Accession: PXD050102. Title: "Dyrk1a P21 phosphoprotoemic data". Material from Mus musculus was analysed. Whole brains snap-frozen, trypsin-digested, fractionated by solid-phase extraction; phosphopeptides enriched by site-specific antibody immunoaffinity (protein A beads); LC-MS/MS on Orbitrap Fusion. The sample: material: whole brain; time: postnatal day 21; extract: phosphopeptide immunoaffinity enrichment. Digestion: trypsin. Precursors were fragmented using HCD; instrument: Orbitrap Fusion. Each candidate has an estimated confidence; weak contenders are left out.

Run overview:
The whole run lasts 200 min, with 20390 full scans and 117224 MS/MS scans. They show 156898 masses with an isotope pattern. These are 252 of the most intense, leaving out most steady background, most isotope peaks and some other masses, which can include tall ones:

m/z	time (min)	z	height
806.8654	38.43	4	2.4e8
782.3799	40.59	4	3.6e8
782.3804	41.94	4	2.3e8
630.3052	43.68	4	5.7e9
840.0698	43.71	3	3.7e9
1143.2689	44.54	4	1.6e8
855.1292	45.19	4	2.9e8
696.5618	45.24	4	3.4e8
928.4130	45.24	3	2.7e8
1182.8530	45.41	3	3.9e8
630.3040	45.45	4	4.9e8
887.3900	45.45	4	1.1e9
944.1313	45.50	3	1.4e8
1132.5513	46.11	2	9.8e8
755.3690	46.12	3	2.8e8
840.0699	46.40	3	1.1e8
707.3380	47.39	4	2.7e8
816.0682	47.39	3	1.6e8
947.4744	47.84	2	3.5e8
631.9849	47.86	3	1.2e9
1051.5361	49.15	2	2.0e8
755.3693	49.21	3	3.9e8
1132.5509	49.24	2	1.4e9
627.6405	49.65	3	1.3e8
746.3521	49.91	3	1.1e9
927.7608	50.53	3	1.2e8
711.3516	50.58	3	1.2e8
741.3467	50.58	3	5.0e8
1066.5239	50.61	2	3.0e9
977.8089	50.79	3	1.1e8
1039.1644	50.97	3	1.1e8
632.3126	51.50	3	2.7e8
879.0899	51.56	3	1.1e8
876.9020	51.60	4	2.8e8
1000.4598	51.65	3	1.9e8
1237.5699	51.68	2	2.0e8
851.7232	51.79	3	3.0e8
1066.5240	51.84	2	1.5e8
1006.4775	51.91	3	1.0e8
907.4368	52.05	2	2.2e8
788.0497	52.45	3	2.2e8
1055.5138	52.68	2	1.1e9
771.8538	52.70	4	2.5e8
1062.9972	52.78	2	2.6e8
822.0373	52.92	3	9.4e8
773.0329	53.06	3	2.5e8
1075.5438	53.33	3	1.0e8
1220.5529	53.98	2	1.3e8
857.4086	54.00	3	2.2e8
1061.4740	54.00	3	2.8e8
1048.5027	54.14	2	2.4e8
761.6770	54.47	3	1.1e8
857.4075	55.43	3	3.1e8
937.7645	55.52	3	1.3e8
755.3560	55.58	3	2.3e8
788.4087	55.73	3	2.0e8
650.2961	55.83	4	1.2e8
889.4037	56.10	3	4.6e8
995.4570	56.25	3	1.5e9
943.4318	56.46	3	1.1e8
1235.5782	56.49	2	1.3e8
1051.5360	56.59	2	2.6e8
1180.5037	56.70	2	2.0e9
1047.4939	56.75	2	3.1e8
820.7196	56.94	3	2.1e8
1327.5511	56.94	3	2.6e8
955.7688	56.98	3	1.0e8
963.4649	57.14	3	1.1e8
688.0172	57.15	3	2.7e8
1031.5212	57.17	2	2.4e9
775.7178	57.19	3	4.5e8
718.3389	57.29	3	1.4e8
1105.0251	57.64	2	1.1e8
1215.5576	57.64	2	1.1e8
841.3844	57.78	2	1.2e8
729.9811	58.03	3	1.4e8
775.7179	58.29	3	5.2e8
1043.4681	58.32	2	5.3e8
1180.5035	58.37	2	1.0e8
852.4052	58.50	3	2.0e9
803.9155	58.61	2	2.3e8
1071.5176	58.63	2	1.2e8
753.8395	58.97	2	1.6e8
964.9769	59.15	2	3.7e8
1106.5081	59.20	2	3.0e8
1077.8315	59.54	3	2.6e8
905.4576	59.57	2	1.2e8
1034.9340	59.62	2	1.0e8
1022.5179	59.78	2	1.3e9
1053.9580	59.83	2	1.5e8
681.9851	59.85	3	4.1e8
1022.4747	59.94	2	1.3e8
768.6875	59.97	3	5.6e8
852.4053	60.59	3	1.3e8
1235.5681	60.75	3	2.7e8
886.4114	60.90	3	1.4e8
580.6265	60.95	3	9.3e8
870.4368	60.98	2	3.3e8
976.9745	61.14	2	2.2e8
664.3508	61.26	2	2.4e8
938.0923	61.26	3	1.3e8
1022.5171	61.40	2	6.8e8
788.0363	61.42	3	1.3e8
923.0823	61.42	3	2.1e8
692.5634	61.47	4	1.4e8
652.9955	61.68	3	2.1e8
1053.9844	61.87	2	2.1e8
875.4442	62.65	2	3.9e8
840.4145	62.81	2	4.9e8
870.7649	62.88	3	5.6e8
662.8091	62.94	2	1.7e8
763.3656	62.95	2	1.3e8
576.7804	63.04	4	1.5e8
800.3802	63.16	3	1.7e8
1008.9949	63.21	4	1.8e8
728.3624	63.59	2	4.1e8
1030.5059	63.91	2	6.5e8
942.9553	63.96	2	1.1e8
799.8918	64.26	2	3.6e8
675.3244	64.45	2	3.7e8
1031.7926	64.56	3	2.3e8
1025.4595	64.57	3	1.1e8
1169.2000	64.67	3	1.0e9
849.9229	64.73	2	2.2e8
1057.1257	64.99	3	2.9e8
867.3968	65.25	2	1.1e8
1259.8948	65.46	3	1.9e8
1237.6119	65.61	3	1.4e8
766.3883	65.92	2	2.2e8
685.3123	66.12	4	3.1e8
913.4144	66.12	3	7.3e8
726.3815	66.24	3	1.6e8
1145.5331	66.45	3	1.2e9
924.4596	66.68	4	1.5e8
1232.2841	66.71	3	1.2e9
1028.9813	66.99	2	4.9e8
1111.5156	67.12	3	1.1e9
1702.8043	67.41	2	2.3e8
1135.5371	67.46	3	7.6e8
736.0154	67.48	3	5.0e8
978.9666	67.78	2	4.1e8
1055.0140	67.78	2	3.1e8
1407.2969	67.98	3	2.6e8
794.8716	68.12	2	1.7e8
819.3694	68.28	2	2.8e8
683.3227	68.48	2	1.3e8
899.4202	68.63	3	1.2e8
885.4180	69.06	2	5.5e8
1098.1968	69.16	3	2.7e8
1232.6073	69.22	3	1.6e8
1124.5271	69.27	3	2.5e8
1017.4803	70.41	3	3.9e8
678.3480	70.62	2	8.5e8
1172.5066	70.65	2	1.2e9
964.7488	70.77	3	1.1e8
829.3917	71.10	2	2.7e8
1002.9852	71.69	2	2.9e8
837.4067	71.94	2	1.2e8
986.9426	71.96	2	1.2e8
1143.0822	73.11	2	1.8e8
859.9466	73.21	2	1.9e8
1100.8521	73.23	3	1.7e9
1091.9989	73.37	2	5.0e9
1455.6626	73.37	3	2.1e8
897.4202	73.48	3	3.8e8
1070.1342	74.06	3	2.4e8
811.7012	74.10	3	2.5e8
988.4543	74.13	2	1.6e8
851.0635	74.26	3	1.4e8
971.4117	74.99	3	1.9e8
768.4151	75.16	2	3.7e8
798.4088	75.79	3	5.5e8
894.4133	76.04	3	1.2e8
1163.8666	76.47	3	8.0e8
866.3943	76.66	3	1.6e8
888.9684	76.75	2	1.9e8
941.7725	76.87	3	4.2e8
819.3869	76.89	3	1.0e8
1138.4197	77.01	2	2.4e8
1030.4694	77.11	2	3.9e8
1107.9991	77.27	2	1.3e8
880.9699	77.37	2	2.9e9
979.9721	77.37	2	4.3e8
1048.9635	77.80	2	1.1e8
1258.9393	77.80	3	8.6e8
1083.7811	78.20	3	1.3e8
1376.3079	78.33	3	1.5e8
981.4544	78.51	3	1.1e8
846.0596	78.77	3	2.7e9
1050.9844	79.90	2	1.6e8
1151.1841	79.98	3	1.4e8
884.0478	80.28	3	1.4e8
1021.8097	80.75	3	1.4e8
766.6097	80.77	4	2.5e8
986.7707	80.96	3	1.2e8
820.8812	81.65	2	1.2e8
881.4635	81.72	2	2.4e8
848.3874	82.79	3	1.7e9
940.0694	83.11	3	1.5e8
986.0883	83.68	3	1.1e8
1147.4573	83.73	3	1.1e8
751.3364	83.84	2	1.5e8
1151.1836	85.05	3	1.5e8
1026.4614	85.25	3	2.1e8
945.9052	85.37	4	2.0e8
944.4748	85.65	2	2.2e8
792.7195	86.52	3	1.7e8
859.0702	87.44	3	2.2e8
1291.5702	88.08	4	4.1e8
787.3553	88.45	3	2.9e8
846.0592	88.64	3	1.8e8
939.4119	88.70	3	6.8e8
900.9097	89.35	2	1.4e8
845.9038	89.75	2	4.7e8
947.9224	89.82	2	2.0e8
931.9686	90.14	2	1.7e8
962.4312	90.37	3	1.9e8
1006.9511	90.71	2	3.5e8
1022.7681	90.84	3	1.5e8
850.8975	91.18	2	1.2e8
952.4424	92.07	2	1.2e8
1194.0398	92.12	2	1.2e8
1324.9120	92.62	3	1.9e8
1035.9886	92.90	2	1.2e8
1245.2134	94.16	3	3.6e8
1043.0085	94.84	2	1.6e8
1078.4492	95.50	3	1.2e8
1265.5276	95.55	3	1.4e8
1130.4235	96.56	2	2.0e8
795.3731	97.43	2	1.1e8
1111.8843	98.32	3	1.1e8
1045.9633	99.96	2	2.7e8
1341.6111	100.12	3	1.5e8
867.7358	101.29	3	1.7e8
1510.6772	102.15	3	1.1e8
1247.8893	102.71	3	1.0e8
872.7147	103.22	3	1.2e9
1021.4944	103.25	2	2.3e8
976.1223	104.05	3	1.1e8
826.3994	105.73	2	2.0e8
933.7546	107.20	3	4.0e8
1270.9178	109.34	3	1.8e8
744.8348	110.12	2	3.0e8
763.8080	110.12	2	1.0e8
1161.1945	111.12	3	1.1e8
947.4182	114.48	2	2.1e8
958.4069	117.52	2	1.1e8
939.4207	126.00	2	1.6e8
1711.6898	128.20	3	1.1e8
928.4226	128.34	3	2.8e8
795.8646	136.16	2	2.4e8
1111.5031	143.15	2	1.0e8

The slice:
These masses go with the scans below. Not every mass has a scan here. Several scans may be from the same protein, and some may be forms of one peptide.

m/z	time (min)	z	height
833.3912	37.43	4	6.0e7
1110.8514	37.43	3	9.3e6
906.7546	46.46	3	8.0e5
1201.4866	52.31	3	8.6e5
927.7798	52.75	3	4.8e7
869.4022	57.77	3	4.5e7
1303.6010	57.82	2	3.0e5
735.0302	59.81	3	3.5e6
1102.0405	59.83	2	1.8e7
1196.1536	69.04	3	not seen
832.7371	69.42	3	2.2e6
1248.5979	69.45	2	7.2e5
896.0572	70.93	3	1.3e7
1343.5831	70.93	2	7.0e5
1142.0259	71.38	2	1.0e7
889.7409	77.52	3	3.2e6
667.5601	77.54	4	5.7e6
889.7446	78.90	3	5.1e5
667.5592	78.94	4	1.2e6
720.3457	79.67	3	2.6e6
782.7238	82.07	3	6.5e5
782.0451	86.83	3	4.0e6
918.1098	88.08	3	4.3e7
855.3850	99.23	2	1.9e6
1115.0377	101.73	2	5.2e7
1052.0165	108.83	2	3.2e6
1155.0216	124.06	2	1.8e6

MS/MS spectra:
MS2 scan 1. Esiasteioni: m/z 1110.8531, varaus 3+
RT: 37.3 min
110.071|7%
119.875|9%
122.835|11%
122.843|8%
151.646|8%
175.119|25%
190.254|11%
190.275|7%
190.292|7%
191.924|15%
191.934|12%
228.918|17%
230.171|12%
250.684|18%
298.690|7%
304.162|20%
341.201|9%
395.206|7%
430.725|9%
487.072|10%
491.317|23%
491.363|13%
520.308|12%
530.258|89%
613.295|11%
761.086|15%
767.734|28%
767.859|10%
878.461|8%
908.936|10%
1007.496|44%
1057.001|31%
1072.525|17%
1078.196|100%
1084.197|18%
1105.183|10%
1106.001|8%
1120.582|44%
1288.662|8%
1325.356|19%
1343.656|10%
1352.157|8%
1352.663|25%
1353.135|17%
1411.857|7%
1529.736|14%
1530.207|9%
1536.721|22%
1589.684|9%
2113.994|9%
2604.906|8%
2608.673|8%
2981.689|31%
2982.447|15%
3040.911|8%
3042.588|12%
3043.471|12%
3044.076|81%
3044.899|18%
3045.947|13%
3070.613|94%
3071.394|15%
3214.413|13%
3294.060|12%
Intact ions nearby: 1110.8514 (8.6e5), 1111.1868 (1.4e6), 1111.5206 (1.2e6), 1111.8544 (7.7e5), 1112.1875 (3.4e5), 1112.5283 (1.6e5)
Peak labels: 175.119: y1 +R, 304.162: y2 +E, 530.258: y4 +PE, 1106.001: y15^2, 520.308: b2 +[+304.2071]-SQ, 878.461: b6, 1007.496: b7 +E, 1120.582: b8 +I, 1288.662: b10 +PA, 613.295: y5-H3PO4, 1057.001: y15-H3PO4^2, 1352.157: b19-H3PO4^2, 1529.736: b22-H3PO4^2, 1078.196: prec-H3PO4^3, 1105.183: prec-NH3^3, 110.071: Imm-H
Rank 1: [+304.2071]-SQEGTAEIPAEC[+57.0215]QEEHSK[+304.2071]T[+79.9663]PEER
Probability: 0.85
Next best: [+304.2071]-SQEGTAEIPAEC[+57.0215]QEEHS[+79.9663]K[+304.2071]TPEER [0.05]
Positional isomers that this scan does not fully resolve.

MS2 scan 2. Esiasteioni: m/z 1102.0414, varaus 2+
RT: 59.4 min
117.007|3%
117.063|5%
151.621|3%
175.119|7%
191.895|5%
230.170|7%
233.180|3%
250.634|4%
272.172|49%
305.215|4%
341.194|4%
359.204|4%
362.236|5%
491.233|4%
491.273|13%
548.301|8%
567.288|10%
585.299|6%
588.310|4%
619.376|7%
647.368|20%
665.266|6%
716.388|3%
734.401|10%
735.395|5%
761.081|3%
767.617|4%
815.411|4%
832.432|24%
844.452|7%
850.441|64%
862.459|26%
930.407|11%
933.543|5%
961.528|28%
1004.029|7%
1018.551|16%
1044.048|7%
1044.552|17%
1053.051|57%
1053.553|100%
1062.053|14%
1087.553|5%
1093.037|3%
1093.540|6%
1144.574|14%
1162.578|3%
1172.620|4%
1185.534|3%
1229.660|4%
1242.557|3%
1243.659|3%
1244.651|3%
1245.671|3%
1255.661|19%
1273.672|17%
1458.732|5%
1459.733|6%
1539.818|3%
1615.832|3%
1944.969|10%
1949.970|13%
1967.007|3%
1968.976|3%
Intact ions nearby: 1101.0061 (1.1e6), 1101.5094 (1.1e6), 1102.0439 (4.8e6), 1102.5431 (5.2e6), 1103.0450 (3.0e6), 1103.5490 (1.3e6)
Peak labels: 175.119: y1 +R, 272.172: y2 +P, 665.266: y5 +PES[+79.9663], 930.407: y8 +PPA, 1185.534: y11 +PGT, 1242.557: y12 +G, 362.236: b1 +[+304.2071]-G, 491.273: b2 +E, 548.301: b3 +G, 647.368: b4 +V, 734.401: b5 +S, 862.459: b6 +Q, 961.528: b7 +V, 1018.551: b8 +G, 1172.620: b10 +PG, 1273.672: b11 +T, 341.194: y3-H3PO4, 567.288: y5-H3PO4, 832.432: y8-H3PO4, 1087.553: y11-H3PO4, 1144.574: y12-H3PO4, 1458.732: y15-H3PO4, 716.388: b5-H2O, 844.452: b6-H2O, 1255.661: b11-H2O, 619.376: a4, 1245.671: a11, 1053.051: prec-H3PO4^2, 1093.037: prec-H2O^2, 305.215: whole tag, 1053.553: prec-H3PO4^2 13C, 1093.540: prec-H2O^2 13C, 1459.733: y15-H3PO4 13C
Rank 1: [+304.2071]-GEGVSQVGPGTPPAPES[+79.9663]PR
Probability: 0.99

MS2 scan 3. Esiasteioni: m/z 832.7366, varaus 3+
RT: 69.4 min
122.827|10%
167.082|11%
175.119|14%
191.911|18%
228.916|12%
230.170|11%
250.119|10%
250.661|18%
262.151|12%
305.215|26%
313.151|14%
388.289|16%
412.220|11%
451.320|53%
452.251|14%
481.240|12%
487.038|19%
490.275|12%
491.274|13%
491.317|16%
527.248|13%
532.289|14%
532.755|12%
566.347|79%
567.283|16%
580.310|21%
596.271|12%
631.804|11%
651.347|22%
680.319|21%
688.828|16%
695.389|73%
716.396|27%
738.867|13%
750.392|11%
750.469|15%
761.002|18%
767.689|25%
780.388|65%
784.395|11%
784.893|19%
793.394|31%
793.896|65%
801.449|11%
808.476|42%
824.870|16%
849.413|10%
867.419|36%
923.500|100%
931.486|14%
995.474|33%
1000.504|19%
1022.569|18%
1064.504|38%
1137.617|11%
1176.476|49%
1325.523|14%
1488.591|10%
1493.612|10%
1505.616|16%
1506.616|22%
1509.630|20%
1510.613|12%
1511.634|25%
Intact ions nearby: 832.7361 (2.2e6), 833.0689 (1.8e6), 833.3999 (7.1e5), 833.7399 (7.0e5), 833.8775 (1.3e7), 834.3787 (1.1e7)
Peak labels: 451.320: y1 +K[+304.2071], 566.347: y2 +D, 695.389: y3 +E, 808.476: y4 +L, 923.500: y5 +D, 1022.569: y6 +V, 452.251: b1 +[+304.2071]-M[+15.9949], 580.310: b2 +Q, 651.347: b3 +A, 780.388: b4 +E, 867.419: b5 +S, 995.474: b6 +Q, 849.413: b5-H2O, 931.486: b6-CH4SO, 1064.504: b7-H3PO4, 313.151: internal-PTN, 412.220: internal-PTNV, 527.248: internal-PTNVD, 305.215: whole tag
Rank 1: [+304.2071]-M[+15.9949]QAESQS[+79.9663]PTNVDLEDK[+304.2071]
Probability: 0.99

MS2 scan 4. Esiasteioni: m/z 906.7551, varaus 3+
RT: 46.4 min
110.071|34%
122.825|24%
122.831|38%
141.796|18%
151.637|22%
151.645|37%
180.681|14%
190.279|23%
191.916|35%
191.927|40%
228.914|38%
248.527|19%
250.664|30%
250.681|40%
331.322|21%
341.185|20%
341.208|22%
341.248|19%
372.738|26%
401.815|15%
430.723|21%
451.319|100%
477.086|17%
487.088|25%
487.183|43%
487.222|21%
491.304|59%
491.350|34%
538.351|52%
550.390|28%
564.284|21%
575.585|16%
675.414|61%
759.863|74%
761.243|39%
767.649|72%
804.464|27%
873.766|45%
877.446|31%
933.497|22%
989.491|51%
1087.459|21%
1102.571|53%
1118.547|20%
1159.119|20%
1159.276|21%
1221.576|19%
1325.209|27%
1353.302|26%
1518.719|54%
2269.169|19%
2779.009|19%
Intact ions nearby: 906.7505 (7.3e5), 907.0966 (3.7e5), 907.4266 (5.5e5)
Peak labels: 451.319: y1 +K[+304.2071], 538.351: y2 +S, 675.414: y3 +H, 804.464: y4 +E, 933.497: y5 +E, 1221.576: y7 +C[+57.0215]Q, 1518.719: y10 +PAE, 759.863: y10^2, 1087.459: b7, 989.491: b7-H3PO4, 1102.571: b8-H3PO4, 110.071: Imm-H
Rank 1: [+304.2071]-S[+79.9663]QEGTAEIPAEC[+57.0215]QEEHSK[+304.2071]
Probability: 0.55
Next best: [+304.2071]-SQEGT[+79.9663]AEIPAEC[+57.0215]QEEHSK[+304.2071] [0.35]
Positional isomers that this scan does not fully resolve.

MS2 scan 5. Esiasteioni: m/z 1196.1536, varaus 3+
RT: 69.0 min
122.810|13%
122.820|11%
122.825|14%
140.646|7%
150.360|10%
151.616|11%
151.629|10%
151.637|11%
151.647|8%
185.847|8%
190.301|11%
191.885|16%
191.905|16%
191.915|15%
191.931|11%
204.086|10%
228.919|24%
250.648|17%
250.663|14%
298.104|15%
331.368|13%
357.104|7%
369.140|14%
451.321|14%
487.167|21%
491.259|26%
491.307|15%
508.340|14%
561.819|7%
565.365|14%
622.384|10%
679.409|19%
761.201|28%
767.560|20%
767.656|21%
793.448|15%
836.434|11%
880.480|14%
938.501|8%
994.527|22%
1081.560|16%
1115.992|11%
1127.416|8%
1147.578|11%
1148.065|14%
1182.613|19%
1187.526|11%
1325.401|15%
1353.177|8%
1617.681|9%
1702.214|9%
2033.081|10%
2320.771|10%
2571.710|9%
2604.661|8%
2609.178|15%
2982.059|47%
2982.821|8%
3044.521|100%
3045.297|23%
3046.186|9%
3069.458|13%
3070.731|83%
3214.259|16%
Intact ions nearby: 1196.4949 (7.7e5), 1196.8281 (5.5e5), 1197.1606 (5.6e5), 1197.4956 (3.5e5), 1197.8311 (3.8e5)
Peak labels: 451.321: y1 +K[+304.2071], 508.340: y2 +G, 565.365: y3 +G, 622.384: y4 +G, 679.409: y5 +G, 793.448: y7 +GG, 880.480: y8 +S, 994.527: y10 +GG, 1081.560: y11 +S, 1182.613: y12 +T, 298.104: b3-H3PO4, 369.140: b4-H3PO4
Rank 1: [+42.0106]-ADS[+79.9663]ASESDTDAAGGGPAAMQSSC[+57.0215]SATSGGSGGGGGGK[+304.2071]
Probability: 0.40
Next best: [+42.0106]-ADSASES[+79.9663]DTDAAGGGPAAMQSSC[+57.0215]SATSGGSGGGGGGK[+304.2071] [0.15]; [+42.0106]-ADSASESDT[+79.9663]DAAGGGPAAMQSSC[+57.0215]SATSGGSGGGGGGK[+304.2071] [0.10]; [+42.0106]-ADSASESDTDAAGGGPAAMQSS[+79.9663]C[+57.0215]SATSGGSGGGGGGK[+304.2071] [0.05]; something unlisted [0.30]
Positional isomers that this scan does not fully resolve.

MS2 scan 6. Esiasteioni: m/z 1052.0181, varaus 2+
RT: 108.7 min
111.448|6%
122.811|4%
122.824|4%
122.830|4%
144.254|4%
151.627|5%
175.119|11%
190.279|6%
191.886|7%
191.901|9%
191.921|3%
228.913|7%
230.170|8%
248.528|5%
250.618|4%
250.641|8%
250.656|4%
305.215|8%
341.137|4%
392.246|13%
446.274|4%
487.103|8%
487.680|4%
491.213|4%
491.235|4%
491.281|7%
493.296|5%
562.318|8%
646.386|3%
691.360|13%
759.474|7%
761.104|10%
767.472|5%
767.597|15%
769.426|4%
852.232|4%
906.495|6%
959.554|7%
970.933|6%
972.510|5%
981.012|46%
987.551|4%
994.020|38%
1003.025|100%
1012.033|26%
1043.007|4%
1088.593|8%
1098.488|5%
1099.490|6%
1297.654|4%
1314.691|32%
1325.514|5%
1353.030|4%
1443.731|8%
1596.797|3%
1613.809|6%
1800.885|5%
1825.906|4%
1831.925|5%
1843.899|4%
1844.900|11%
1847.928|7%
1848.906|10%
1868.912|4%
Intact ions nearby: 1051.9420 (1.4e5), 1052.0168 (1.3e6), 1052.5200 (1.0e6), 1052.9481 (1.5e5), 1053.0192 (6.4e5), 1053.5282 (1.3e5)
Peak labels: 175.119: y1 +R, 446.274: y4 +SLA, 646.386: y6 +SL, 759.474: y7 +L, 959.554: y9 +AE, 1088.593: y10 +E, 1314.691: y12 +PE, 1443.731: y13 +E, 392.246: b1 +[+304.2071]-S, 493.296: b2 +T, 1297.654: y12-NH3, 1613.809: y15-H3PO4, 562.318: b3-H3PO4, 691.360: b4-H3PO4, 1003.025: prec-H3PO4^2, 1043.007: prec-H2O^2, 305.215: whole tag
Rank 1: [+304.2071]-STS[+79.9663]EPEEAELSLSLAR
Probability: 0.98

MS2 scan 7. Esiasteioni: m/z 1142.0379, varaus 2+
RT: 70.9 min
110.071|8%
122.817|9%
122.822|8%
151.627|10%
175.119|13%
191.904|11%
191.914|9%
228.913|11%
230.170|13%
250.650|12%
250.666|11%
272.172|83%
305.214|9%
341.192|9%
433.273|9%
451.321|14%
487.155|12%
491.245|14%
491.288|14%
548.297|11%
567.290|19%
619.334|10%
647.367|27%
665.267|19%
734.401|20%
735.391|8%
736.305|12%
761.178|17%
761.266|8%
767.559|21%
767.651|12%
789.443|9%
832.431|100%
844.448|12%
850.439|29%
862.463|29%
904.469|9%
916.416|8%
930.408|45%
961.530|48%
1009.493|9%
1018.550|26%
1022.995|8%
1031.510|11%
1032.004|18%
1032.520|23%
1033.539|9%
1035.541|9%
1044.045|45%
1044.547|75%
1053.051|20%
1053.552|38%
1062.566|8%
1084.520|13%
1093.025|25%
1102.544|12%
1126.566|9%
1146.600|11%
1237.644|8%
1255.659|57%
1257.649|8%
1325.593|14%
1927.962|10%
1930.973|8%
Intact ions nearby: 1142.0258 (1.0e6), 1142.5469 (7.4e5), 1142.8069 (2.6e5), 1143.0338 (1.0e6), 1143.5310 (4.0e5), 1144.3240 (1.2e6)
Compared with scan 2, the neutral mass is about 79.99 Da heavier. Recurring here: that scan's b5, b6, b7, b8, y1, y2, y5 and y8.
Peak labels: 175.119: y1 +R, 272.172: y2 +P, 665.267: y5 +PES[+79.9663], 736.305: y6 +A, 930.408: y8 +PP, 548.297: b3 +[+304.2071]-GEG, 647.367: b4 +V, 734.401: b5 +S, 862.463: b6 +Q, 961.530: b7 +V, 1018.550: b8 +G, 341.192: y3-H3PO4, 567.290: y5-H3PO4, 832.431: y8-H3PO4, 844.448: b6-H2O, 1255.659: b11-H3PO4, 1093.025: prec-H3PO4^2, 305.214: whole tag
Rank 1: [+304.2071]-GEGVSQVGPGT[+79.9663]PPAPES[+79.9663]PR
Probability: 0.90

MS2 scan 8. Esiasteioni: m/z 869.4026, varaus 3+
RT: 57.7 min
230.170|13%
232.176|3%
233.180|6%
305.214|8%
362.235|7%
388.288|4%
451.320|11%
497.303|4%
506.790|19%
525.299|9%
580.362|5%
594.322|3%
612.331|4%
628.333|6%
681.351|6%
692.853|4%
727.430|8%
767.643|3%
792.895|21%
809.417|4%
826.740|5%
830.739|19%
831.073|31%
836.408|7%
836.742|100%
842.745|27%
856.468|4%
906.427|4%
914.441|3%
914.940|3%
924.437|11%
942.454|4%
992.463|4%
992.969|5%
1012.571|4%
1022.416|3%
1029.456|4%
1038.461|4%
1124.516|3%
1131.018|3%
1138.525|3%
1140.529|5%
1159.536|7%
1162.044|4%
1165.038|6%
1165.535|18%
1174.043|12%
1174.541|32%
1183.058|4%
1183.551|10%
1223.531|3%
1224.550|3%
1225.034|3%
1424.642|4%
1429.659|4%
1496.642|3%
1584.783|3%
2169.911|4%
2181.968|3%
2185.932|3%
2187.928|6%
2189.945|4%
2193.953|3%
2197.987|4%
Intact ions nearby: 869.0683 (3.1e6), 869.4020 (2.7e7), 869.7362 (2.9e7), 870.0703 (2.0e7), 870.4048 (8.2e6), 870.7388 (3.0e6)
Peak labels: 451.320: y1 +K[+304.2071], 580.362: y2 +E, 727.430: y3 +F, 856.468: y4 +E, 1012.571: y5 +R, 506.790: y5^2, 628.333: y7^2 +QD, 692.853: y8^2 +E, 1584.783: y10 +AE, 792.895: y10^2, 914.441: y12^2 +QD, 362.235: b1 +[+304.2071]-G, 525.299: b2 +Y, 612.331: b3 +S, 1022.416: b6 +S[+79.9663]QD, 992.463: y14-H3PO4^2, 594.322: b3-H2O, 681.351: b4-H3PO4, 809.417: b5-H3PO4, 924.437: b6-H3PO4, 1124.516: b8-H3PO4, 1496.642: b11-H3PO4, 1029.456: b15-H3PO4^2, 497.303: a2, 836.742: prec-H3PO4^3, 305.214: whole tag, 914.940: y12^2 13C, 992.969: y14-H3PO4^2 13C
Rank 1: [+304.2071]-GYSS[+79.9663]QDAEEQDREFEK[+304.2071]
Probability: 0.95

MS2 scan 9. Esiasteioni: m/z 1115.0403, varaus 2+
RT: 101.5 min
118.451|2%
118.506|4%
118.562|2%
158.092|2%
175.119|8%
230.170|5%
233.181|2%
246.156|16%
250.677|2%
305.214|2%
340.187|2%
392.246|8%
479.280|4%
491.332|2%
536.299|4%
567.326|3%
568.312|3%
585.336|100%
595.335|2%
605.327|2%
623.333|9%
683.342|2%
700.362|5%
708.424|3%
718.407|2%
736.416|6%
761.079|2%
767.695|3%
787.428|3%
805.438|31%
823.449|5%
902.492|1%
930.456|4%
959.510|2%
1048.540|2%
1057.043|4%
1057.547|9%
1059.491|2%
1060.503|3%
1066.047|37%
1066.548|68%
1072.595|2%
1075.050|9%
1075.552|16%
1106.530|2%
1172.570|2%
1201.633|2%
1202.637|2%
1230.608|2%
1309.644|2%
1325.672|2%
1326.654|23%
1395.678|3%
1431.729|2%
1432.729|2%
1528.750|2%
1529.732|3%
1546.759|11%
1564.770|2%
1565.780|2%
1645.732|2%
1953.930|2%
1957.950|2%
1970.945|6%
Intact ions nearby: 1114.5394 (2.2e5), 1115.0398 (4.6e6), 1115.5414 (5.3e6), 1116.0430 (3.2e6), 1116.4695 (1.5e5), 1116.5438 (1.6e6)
Peak labels: 175.119: y1 +R, 246.156: y2 +A, 585.336: y5 +PLE, 700.362: y6 +D, 930.456: y8 +TE, 1059.491: y9 +E, 1172.570: y10 +L, 1326.654: y12 +PG, 392.246: b1 +[+304.2071]-S, 479.280: b2 +S, 536.299: b3 +G, 623.333: b4 +S, 736.416: b5 +L, 158.092: y1-NH3, 567.326: y5-H2O, 568.312: y5-NH3, 683.342: y6-NH3, 1395.678: y13-H3PO4, 605.327: b4-H2O, 718.407: b5-H2O, 805.438: b6-H3PO4, 902.492: b7-H3PO4, 959.510: b8-H3PO4, 1072.595: b9-H3PO4, 1201.633: b10-H3PO4, 1431.729: b12-H3PO4, 1546.759: b13-H3PO4, 595.335: a4, 708.424: a5, 1066.047: prec-H3PO4^2, 1106.530: prec-NH3^2, 340.187: internal-PLE, 305.214: whole tag, 1060.503: y9 13C, 1066.548: prec-H3PO4^2 13C, 1202.637: b10-H3PO4 13C, 1432.729: b12-H3PO4 13C
Rank 1: [+304.2071]-SSGSLS[+79.9663]PGLETEDPLEAR
Probability: 0.99

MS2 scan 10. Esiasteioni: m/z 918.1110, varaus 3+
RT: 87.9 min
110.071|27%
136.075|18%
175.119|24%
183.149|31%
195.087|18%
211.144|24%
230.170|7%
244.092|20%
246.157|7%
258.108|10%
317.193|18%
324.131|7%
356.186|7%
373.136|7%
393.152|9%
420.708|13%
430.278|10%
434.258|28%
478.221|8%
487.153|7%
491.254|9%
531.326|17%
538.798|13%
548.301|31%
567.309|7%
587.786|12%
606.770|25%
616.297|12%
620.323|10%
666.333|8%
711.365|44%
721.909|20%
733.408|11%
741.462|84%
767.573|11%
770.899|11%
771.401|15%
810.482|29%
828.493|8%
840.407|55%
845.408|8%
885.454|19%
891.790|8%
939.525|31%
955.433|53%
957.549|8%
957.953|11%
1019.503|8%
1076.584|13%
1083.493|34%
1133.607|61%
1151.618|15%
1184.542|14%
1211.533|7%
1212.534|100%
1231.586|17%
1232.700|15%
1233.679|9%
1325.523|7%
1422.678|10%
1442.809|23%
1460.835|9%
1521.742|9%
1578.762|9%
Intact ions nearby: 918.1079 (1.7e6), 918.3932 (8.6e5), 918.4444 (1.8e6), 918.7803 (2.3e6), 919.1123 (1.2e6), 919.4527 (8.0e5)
Peak labels: 175.119: y1 +R, 246.157: y2 +A, 317.193: y3 +A, 430.278: y4 +L, 531.326: y5 +T, 741.462: y7 +PI, 587.786: y10^2 +HES[+79.9663], 1231.586: y11 +G, 616.297: y11^2, 770.899: y14^2 +PLV, 434.258: b1 +[+304.2071]-E, 548.301: b2 +N, 711.365: b3 +Y, 840.407: b4 +E, 955.433: b5 +D, 1083.493: b6 +Q, 1212.534: b7 +E, 1422.678: b9 +PL, 1521.742: b10 +V, 1578.762: b11 +G, 810.482: y8-H3PO4, 939.525: y9-H3PO4, 1019.503: y9-H2O, 1076.584: y10-H3PO4, 538.798: y10-H3PO4^2, 1133.607: y11-H3PO4, 567.309: y11-H3PO4^2, 1442.809: y14-H3PO4, 721.909: y14-H3PO4^2, 1184.542: a7, 885.454: prec-H3PO4^3, 183.149: internal-PL-CO, 195.087: internal-GH, 211.144: internal-PL, 244.092: internal-DQ, 258.108: internal-QE, 324.131: internal-GHE, 373.136: internal-EDQ, 110.071: Imm-H, 136.075: Imm-Y, 771.401: y14^2 13C
Rank 1: [+304.2071]-ENYEDQEPLVGHES[+79.9663]PITLAAR
Probability: 0.99

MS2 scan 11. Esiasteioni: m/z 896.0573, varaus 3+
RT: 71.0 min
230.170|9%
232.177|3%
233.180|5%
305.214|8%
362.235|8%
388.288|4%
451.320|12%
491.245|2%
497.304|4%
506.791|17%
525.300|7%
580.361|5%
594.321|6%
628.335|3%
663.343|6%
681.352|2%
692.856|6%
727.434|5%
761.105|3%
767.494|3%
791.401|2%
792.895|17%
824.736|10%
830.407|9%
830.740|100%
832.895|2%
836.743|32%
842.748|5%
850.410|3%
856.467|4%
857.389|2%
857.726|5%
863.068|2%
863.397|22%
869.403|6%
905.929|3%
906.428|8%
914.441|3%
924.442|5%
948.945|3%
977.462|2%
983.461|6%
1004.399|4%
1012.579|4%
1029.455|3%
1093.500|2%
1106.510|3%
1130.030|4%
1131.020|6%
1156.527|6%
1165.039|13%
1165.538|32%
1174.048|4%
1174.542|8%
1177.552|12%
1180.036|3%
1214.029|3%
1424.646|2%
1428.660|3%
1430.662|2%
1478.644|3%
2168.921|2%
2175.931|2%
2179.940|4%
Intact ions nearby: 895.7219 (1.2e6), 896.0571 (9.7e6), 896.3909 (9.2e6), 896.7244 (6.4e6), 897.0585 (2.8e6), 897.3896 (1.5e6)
Relative to scan 8, this peptide measures about 79.96 Da heavier. Recurring here: scan 8's y3, y4, y5, y5^2, y7^2, y8^2, y10^2 and y12^2.
Peak labels: 451.320: y1 +K[+304.2071], 580.361: y2 +E, 727.434: y3 +F, 856.467: y4 +E, 1012.579: y5 +R, 506.791: y5^2, 628.335: y7^2 +QD, 692.856: y8^2 +E, 792.895: y10^2 +AE, 850.410: y11^2 +D, 914.441: y12^2 +Q, 362.235: b1 +[+304.2071]-G, 525.300: b2 +Y, 905.929: y12-NH3^2, 948.945: y13-H3PO4^2, 594.321: b3-H3PO4, 1004.399: b6-H3PO4, 497.304: a2, 863.397: prec-H3PO4^3, 305.214: whole tag
Rank 1: [+304.2071]-GYS[+79.9663]S[+79.9663]QDAEEQDREFEK[+304.2071]
Probability: 0.99

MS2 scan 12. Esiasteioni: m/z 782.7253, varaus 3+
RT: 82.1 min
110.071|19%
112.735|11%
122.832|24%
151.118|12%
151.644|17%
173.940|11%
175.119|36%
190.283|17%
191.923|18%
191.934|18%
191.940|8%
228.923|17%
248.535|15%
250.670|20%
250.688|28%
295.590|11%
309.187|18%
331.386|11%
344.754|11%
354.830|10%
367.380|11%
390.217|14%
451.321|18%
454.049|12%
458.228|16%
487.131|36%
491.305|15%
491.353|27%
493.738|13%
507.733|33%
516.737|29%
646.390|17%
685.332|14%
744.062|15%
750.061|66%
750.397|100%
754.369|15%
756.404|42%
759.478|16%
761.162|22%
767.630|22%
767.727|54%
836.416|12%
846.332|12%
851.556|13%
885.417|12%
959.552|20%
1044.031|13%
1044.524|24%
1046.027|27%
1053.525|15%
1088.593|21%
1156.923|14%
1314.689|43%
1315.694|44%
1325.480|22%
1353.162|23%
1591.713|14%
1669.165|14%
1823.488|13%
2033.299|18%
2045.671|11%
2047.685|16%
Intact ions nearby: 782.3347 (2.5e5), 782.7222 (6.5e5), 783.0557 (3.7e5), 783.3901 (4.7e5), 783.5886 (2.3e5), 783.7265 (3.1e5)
Against scan 6, this peptide measures about 243.13 Da heavier. Recurring here: that scan's y1, y6, y7, y9, y10 and y12.
Peak labels: 175.119: y1 +R, 646.390: y6, 759.478: y7 +L, 959.552: y9 +AE, 1088.593: y10 +E, 1314.689: y12 +PE, 516.737: b6^2, 309.187: b3-H3PO4^2, 885.417: b5-H2O, 507.733: b6-H2O^2, 750.061: prec-H3PO4^3, 750.397: prec-H3PO4^3 13C, 1315.694: y12 13C
Rank 1: [+304.2071]-SRS[+79.9663]TSEPEEAELSLSLAR
Probability: 0.65
Next best: [+304.2071]-S[+79.9663]RSTSEPEEAELSLSLAR [0.15]; something unlisted [0.20]
Positional isomers that this scan does not fully resolve.

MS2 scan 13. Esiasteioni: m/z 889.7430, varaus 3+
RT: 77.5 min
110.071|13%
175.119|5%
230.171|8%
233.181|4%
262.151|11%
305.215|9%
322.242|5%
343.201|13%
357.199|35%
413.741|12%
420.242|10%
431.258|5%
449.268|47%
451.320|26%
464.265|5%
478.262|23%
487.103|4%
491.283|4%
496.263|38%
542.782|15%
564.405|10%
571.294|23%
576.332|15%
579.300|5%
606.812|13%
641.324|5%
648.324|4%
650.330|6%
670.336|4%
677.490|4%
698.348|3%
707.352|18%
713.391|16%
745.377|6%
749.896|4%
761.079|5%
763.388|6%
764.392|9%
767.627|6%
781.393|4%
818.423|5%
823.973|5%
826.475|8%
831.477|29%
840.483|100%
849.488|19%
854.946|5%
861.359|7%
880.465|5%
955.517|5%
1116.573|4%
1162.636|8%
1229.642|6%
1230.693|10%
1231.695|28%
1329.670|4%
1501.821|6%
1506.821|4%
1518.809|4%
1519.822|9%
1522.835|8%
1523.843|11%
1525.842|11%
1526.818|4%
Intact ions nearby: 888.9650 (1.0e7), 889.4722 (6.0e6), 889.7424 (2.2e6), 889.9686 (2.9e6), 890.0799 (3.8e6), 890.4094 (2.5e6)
Peak labels: 175.119: y1 +R, 262.151: y2 +S, 496.263: y4 +PH, 861.359: y7 +PST[+79.9663], 420.242: b1 +[+304.2071]-D, 576.332: b3 +VG, 713.391: b4 +H, 357.199: b4^2, 826.475: b5 +L, 413.741: b5^2, 955.517: b6 +E, 478.262: b6^2, 542.782: b7^2 +E, 571.294: b8^2 +G, 606.812: b9^2 +A, 650.330: b10^2 +S, 707.352: b12^2 +GG, 579.300: y5-H3PO4, 763.388: y7-H3PO4, 641.324: b10-H2O^2, 698.348: b12-H2O^2, 854.946: b15-H3PO4^2, 110.071: Imm-H, 305.215: whole tag
Rank 1: [+304.2071]-DVGHLEEGASGGLLS[+79.9663]PST[+79.9663]PHSR
Probability: 0.95

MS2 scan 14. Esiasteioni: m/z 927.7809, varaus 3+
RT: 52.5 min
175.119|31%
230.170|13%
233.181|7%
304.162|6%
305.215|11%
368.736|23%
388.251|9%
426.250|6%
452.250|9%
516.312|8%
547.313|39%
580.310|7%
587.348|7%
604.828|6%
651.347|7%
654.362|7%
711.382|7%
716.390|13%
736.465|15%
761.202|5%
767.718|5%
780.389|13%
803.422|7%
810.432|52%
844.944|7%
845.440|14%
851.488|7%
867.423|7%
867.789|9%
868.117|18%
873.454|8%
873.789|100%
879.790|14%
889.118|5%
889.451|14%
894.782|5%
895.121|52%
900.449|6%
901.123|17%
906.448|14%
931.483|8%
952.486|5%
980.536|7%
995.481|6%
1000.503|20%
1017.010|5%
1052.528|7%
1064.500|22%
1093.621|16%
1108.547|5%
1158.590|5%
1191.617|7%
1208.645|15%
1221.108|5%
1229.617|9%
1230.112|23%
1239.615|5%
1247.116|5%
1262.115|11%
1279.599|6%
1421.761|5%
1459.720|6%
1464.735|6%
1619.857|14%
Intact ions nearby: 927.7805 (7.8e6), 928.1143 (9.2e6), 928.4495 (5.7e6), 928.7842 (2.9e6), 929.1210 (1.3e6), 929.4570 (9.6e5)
Relative to scan 3, this peptide measures about 285.13 Da heavier. Shared peaks include scan 3's b1, b2, b3, b4, b5 and b6. Moved by the same mass: scan 3's y1 to 736.465 (y3 here), y2 to 851.488 (y4 here), y3 to 980.536 (y5 here), y4 to 1093.621 (y6 here), y5 to 1208.645 (y7 here).
Peak labels: 175.119: y1 +R, 304.162: y2 +E, 736.465: y3 +K[+304.2071], 368.736: y3^2, 851.488: y4 +D, 426.250: y4^2, 980.536: y5 +E, 1093.621: y6 +L, 547.313: y6^2, 1208.645: y7 +D, 604.828: y7^2, 654.362: y8^2 +V, 1421.761: y9 +N, 711.382: y9^2, 1619.857: y11 +PT, 810.432: y11^2, 452.250: b1 +[+304.2071]-M[+15.9949], 580.310: b2 +Q, 651.347: b3 +A, 780.389: b4 +E, 867.423: b5 +S, 995.481: b6 +Q, 1191.617: y7-NH3, 844.944: y12-H3PO4^2, 952.486: y14-H3PO4^2, 1017.010: y15-H3PO4^2, 1052.528: y16-H3PO4^2, 516.312: b2-CH4SO, 587.348: b3-CH4SO, 716.390: b4-CH4SO, 803.422: b5-CH4SO, 931.483: b6-CH4SO, 1064.500: b7-H3PO4, 895.121: prec-H3PO4^3, 906.448: prec-CH4SO^3, 305.215: whole tag, 845.440: y12-H3PO4^2 13C
Rank 1: [+304.2071]-M[+15.9949]QAESQS[+79.9663]PTNVDLEDK[+304.2071]ER
Probability: 0.99

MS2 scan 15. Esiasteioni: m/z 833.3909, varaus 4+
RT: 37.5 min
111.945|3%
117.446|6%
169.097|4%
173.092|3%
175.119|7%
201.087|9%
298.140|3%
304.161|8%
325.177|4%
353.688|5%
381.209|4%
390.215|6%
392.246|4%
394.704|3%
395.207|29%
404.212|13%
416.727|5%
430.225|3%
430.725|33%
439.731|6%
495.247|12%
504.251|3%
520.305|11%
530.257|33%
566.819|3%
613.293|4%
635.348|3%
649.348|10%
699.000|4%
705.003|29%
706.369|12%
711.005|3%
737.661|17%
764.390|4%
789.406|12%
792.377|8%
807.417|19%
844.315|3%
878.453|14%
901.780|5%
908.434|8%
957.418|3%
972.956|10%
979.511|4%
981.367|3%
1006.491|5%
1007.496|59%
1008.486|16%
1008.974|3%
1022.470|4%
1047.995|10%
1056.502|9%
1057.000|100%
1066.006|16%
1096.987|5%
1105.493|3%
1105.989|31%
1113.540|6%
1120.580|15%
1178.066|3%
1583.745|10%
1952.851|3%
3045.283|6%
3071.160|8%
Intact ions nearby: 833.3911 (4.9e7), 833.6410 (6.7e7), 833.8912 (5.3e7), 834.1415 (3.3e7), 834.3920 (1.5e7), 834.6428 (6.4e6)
Same neutral mass as scan 1, at another charge and at about the same time. The peaks in common include that scan's b2, b6, b7, b8, y1, y2, y4 and y15^2.
Peak labels: 175.119: y1 +R, 304.161: y2 +E, 530.257: y4 +PE, 957.418: y12^2, 1105.989: y15^2 +PAE, 737.661: y15^3, 392.246: b1 +[+304.2071]-S, 520.305: b2 +Q, 649.348: b3 +E, 706.369: b4 +G, 807.417: b5 +T, 878.453: b6 +A, 1007.496: b7 +E, 1120.580: b8 +I, 613.293: y5-H3PO4, 566.819: y7-H3PO4^2, 635.348: y8-H3PO4^2, 764.390: y10-H3PO4^2, 908.434: y12-H3PO4^2, 972.956: y13-H3PO4^2, 1057.000: y15-H3PO4^2, 1096.987: y15-H2O^2, 1113.540: y16-H3PO4^2, 1178.066: y17-H3PO4^2, 789.406: b5-H2O, 169.097: internal-PA, 173.092: internal-TA, 201.087: internal-AE, 298.140: internal-PAE
Rank 1: [+304.2071]-SQEGTAEIPAEC[+57.0215]QEEHSK[+304.2071]T[+79.9663]PEER
Probability: 0.90
Next best: [+304.2071]-SQEGTAEIPAEC[+57.0215]QEEHS[+79.9663]K[+304.2071]TPEER [0.05]
Positional isomers that this scan does not fully resolve.

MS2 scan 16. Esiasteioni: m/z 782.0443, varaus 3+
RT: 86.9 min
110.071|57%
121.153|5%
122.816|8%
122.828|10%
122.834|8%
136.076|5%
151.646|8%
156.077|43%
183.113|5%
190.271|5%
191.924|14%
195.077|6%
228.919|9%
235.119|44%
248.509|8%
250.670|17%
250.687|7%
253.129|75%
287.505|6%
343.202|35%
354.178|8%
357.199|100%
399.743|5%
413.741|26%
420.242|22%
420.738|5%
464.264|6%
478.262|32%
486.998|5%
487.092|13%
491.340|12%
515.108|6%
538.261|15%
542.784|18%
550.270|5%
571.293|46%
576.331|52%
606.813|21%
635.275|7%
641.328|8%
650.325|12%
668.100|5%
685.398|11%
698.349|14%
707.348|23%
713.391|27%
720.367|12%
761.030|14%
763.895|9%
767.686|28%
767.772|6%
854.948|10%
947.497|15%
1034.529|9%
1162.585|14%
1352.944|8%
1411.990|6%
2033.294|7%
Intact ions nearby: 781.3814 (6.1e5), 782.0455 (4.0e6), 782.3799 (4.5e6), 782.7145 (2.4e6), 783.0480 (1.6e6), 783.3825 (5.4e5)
Relative to scan 13, the neutral mass is about 323.10 Da lighter. Recurring here: scan 13's b4^2, b5^2, b6^2, b7^2, b8^2, b9^2, b10^2 and b12^2. Moved by the same mass: that scan's y7 to 538.261 (y5 here).
Peak labels: 156.077: y1 +H, 253.129: y2 +P, 354.178: y3 +T, 538.261: y5 +PS, 420.242: b1 +[+304.2071]-D, 576.331: b3 +VG, 713.391: b4 +H, 357.199: b4^2, 413.741: b5^2 +L, 478.262: b6^2 +E, 542.784: b7^2 +E, 571.293: b8^2 +G, 606.813: b9^2 +A, 650.325: b10^2 +S, 707.348: b12^2 +GG, 763.895: b13^2 +L, 235.119: y2-H2O, 720.367: y7-H3PO4, 947.497: y10-H3PO4, 1034.529: y11-H3PO4, 1162.585: y13-H3PO4, 641.328: b10-H2O^2, 698.349: b12-H2O^2, 854.948: b15-H3PO4^2, 685.398: a4, 110.071: Imm-H
Rank 1: [+304.2071]-DVGHLEEGASGGLLS[+79.9663]PSTPH
Probability: 0.99

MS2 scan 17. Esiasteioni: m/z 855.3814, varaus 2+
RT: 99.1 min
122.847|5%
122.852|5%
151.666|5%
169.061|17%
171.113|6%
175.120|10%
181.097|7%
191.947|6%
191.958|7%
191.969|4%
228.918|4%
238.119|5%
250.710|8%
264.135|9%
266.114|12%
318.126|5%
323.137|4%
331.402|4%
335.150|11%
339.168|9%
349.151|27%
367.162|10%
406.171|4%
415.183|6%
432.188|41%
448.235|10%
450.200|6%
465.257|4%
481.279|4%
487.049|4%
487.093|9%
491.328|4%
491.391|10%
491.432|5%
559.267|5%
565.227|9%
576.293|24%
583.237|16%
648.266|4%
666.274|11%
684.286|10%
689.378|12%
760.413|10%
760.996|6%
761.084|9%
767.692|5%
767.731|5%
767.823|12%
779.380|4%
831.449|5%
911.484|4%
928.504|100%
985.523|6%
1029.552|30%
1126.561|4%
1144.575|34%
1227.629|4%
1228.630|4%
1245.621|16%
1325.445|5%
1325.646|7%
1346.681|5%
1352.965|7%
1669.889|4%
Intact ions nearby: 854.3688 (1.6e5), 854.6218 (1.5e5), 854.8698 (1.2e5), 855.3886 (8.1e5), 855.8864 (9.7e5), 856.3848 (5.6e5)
Peak labels: 175.120: y1 +R, 335.150: y2 +C[+57.0215], 448.235: y3 +I, 576.293: y4 +Q, 689.378: y5 +I, 760.413: y6 +A, 831.449: y7 +A, 928.504: y8 +P, 1029.552: y9 +T, 1144.575: y10 +D, 1245.621: y11 +T, 1346.681: y12 +T, 318.126: y2-NH3, 559.267: y4-NH3, 911.484: y8-NH3, 1126.561: y10-H2O, 1227.629: y11-H2O, 169.061: b2-H3PO4, 266.114: b3-H3PO4, 367.162: b4-H3PO4, 583.237: b6-H3PO4, 684.286: b7-H3PO4, 415.183: internal-PTTD, 481.279: internal-PAAIQ, 1228.630: y11-H2O 13C
Rank 1: [+42.0106]-S[+79.9663]GPTTDTPAAIQIC[+57.0215]R
Probability: 0.99

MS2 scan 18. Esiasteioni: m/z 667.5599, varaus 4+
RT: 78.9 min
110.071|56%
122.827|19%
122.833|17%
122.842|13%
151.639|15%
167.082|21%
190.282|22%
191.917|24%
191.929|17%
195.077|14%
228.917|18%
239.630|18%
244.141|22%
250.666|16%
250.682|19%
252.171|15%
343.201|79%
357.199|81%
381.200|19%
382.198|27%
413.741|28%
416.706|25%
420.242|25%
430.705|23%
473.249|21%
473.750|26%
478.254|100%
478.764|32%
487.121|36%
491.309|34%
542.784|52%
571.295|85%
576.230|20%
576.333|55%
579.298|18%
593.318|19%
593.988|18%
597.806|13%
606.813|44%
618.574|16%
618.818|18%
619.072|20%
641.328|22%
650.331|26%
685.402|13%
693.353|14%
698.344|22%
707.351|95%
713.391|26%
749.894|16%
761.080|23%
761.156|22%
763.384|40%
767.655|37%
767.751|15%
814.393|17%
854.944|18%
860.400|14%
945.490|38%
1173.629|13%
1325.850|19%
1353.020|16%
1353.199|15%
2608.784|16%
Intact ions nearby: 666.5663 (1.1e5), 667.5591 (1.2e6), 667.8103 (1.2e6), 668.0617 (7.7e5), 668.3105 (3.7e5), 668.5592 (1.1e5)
The same neutral mass as scan 13, in a different charge state. A modification may sit on another residue here, which would move the fragments between the two sites. The peaks in common include scan 13's b4, b4^2, b5^2, b7^2, b8^2, b9^2, b10^2 and b12^2.
Peak labels: 576.230: y4, 420.242: b1 +[+304.2071]-D, 576.333: b3 +VG, 713.391: b4 +H, 357.199: b4^2, 413.741: b5^2 +L, 542.784: b7^2 +EE, 571.295: b8^2 +G, 606.813: b9^2 +A, 650.331: b10^2 +S, 707.351: b12^2 +GG, 244.141: y2-H3PO4, 381.200: y3-H3PO4, 239.630: y4-H3PO4^2, 579.298: y5-H3PO4, 763.384: y7-H3PO4, 382.198: y7-H3PO4^2, 597.806: b9-H2O^2, 641.328: b10-H2O^2, 698.344: b12-H2O^2, 854.944: b15-H3PO4^2, 110.071: Imm-H
Rank 1: [+304.2071]-DVGHLEEGASGGLLS[+79.9663]PSTPHS[+79.9663]R
Probability: 0.98

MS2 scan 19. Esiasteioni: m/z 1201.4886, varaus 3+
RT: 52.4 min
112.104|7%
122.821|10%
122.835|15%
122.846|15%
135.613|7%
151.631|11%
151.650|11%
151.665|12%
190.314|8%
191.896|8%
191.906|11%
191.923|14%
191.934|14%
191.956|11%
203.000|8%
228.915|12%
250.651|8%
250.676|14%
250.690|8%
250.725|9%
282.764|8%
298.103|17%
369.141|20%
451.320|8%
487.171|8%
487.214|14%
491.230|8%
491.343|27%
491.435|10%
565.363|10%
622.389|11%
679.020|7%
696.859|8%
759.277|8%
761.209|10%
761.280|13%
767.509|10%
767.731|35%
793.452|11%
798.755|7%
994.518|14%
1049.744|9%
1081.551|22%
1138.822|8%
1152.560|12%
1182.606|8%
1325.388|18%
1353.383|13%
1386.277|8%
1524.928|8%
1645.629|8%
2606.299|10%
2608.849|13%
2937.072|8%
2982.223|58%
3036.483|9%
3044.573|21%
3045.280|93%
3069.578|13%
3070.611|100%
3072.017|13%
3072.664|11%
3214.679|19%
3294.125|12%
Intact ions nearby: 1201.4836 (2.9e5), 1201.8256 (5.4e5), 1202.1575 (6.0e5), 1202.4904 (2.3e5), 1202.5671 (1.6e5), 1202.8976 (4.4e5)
Peak labels: 451.320: y1 +K[+304.2071], 565.363: y3 +GG, 622.389: y4 +G, 793.452: y7 +GGG, 994.518: y10 +GGS, 1081.551: y11 +S, 1182.606: y12 +T, 298.103: b3-H3PO4, 369.141: b4-H3PO4
Rank 1: [+42.0106]-ADS[+79.9663]ASESDTDAAGGGPAAM[+15.9949]QSSC[+57.0215]SATSGGSGGGGGGK[+304.2071]
Probability: 0.35
Next best: [+42.0106]-ADSASES[+79.9663]DTDAAGGGPAAM[+15.9949]QSSC[+57.0215]SATSGGSGGGGGGK[+304.2071] [0.15]; [+42.0106]-ADSASESDT[+79.9663]DAAGGGPAAM[+15.9949]QSSC[+57.0215]SATSGGSGGGGGGK[+304.2071] [0.10]; [+42.0106]-ADSASESDTDAAGGGPAAM[+15.9949]QSS[+79.9663]C[+57.0215]SATSGGSGGGGGGK[+304.2071] [0.05]; something unlisted [0.35]
Positional isomers that this scan does not fully resolve.

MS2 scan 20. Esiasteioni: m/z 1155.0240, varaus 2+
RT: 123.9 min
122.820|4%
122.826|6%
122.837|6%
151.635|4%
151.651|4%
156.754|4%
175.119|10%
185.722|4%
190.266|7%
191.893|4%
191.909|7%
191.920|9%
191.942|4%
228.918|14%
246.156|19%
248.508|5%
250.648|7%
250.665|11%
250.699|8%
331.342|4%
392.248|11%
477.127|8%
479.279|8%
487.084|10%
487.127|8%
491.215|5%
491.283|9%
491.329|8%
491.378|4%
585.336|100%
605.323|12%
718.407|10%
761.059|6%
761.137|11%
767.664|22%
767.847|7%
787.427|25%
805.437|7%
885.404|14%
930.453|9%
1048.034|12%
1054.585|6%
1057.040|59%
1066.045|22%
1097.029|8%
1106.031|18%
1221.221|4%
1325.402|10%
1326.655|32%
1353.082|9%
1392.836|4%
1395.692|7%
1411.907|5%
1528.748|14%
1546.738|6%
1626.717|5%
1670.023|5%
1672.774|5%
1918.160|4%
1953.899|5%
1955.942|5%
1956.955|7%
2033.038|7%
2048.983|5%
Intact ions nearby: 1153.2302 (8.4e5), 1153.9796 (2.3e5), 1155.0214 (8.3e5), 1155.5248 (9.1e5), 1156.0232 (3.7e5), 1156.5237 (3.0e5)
Relative to scan 9, this peptide measures about 79.97 Da heavier. Shared peaks include scan 9's b1, b2, y1, y2, y5, y8 and y12.
Peak labels: 175.119: y1 +R, 246.156: y2 +A, 585.336: y5 +PLE, 930.453: y8 +TED, 1326.655: y12, 392.248: b1 +[+304.2071]-S, 479.279: b2 +S, 605.323: b4-H3PO4, 718.407: b5-H3PO4, 885.404: b6-H3PO4, 1626.717: b13-H3PO4, 1106.031: prec-H3PO4^2
Rank 1: [+304.2071]-SSGS[+79.9663]LS[+79.9663]PGLETEDPLEAR
Probability: 0.95

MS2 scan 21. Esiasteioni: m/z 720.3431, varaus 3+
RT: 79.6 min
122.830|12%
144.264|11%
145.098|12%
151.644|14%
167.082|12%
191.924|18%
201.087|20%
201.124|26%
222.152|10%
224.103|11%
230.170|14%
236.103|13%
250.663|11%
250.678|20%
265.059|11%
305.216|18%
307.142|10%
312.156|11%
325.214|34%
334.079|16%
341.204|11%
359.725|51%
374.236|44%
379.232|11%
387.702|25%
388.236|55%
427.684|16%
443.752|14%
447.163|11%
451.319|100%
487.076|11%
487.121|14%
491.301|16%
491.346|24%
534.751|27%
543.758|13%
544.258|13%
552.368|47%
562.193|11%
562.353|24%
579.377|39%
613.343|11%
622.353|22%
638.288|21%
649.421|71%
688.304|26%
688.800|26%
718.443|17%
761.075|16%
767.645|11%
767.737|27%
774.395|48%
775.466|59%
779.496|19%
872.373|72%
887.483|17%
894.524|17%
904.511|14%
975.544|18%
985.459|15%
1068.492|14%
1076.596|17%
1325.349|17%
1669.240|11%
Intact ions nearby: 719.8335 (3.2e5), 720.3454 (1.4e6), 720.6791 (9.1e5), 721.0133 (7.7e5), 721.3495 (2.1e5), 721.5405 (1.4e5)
Peak labels: no ion series assigned
Rank 1: unknown

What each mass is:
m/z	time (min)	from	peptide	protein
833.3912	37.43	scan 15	[+304.2071]-SQEGTAEIPAEC[+57.0215]QEEHSK[+304.2071]T[+79.9663]PEER (site uncertain)	Tnks1bp1
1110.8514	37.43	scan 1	[+304.2071]-SQEGTAEIPAEC[+57.0215]QEEHSK[+304.2071]T[+79.9663]PEER (site uncertain)	Tnks1bp1
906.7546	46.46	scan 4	[+304.2071]-S[+79.9663]QEGTAEIPAEC[+57.0215]QEEHSK[+304.2071] (site uncertain)	Tnks1bp1
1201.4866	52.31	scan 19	[+42.0106]-ADS[+79.9663]ASESDTDAAGGGPAAM[+15.9949]QSSC[+57.0215]SATSGGSGGGGGGK[+304.2071] (only a guess)	Ccdc6, if the peptide is right
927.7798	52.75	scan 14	[+304.2071]-M[+15.9949]QAESQS[+79.9663]PTNVDLEDK[+304.2071]ER	Tnks1bp1
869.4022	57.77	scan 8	[+304.2071]-GYSS[+79.9663]QDAEEQDREFEK[+304.2071]	Tnks1bp1
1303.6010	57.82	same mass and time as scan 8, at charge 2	[+304.2071]-GYSS[+79.9663]QDAEEQDREFEK[+304.2071]	Tnks1bp1
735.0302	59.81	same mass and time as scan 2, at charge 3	[+304.2071]-GEGVSQVGPGTPPAPES[+79.9663]PR	Tnks1bp1
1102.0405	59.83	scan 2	[+304.2071]-GEGVSQVGPGTPPAPES[+79.9663]PR	Tnks1bp1
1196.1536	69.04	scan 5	[+42.0106]-ADS[+79.9663]ASESDTDAAGGGPAAMQSSC[+57.0215]SATSGGSGGGGGGK[+304.2071] (only a guess)	Ccdc6, if the peptide is right
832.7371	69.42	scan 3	[+304.2071]-M[+15.9949]QAESQS[+79.9663]PTNVDLEDK[+304.2071]	Tnks1bp1
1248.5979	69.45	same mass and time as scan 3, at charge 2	[+304.2071]-M[+15.9949]QAESQS[+79.9663]PTNVDLEDK[+304.2071]	Tnks1bp1
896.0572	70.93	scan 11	[+304.2071]-GYS[+79.9663]S[+79.9663]QDAEEQDREFEK[+304.2071]	Tnks1bp1
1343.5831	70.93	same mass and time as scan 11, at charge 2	[+304.2071]-GYS[+79.9663]S[+79.9663]QDAEEQDREFEK[+304.2071]	Tnks1bp1
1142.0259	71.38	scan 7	[+304.2071]-GEGVSQVGPGT[+79.9663]PPAPES[+79.9663]PR	Tnks1bp1
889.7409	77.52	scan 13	[+304.2071]-DVGHLEEGASGGLLS[+79.9663]PST[+79.9663]PHSR	Tnks1bp1
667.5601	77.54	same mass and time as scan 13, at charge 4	[+304.2071]-DVGHLEEGASGGLLS[+79.9663]PST[+79.9663]PHSR	Tnks1bp1
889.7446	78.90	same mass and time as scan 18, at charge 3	[+304.2071]-DVGHLEEGASGGLLS[+79.9663]PSTPHS[+79.9663]R	Tnks1bp1
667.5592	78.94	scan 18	[+304.2071]-DVGHLEEGASGGLLS[+79.9663]PSTPHS[+79.9663]R	Tnks1bp1
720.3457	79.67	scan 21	unassigned	-
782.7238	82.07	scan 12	[+304.2071]-SRS[+79.9663]TSEPEEAELSLSLAR (site uncertain)	Lysmd2
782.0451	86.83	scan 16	[+304.2071]-DVGHLEEGASGGLLS[+79.9663]PSTPH	Tnks1bp1
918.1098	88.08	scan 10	[+304.2071]-ENYEDQEPLVGHES[+79.9663]PITLAAR	Tnks1bp1
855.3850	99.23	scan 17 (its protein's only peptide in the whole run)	[+42.0106]-S[+79.9663]GPTTDTPAAIQIC[+57.0215]R	Acot7 (or a close relative) (rests on one peptide)
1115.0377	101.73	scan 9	[+304.2071]-SSGSLS[+79.9663]PGLETEDPLEAR	Tnks1bp1
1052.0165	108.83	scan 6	[+304.2071]-STS[+79.9663]EPEEAELSLSLAR	Lysmd2
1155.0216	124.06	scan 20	[+304.2071]-SSGS[+79.9663]LS[+79.9663]PGLETEDPLEAR	Tnks1bp1

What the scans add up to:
- Scans 1, 2, 3, 4, 7, 8, 9, 10, 11, 13, 14, 15, 16, 18 and 20: 10 peptides of 182 kDa tankyrase-1-binding protein (Tnks1bp1, P58871). These scans cover residues 220-242, 523-541, 589-609, 909-924, 1008-1029, 1057-1074 and 1370-1387 of its 1720 residues.
- Scans 6 and 12: 2 peptides of LysM and putative peptidoglycan-binding domain-containing protein 2 (Lysmd2, Q9D7V2). These scans cover residues 29-46 of its 215 residues.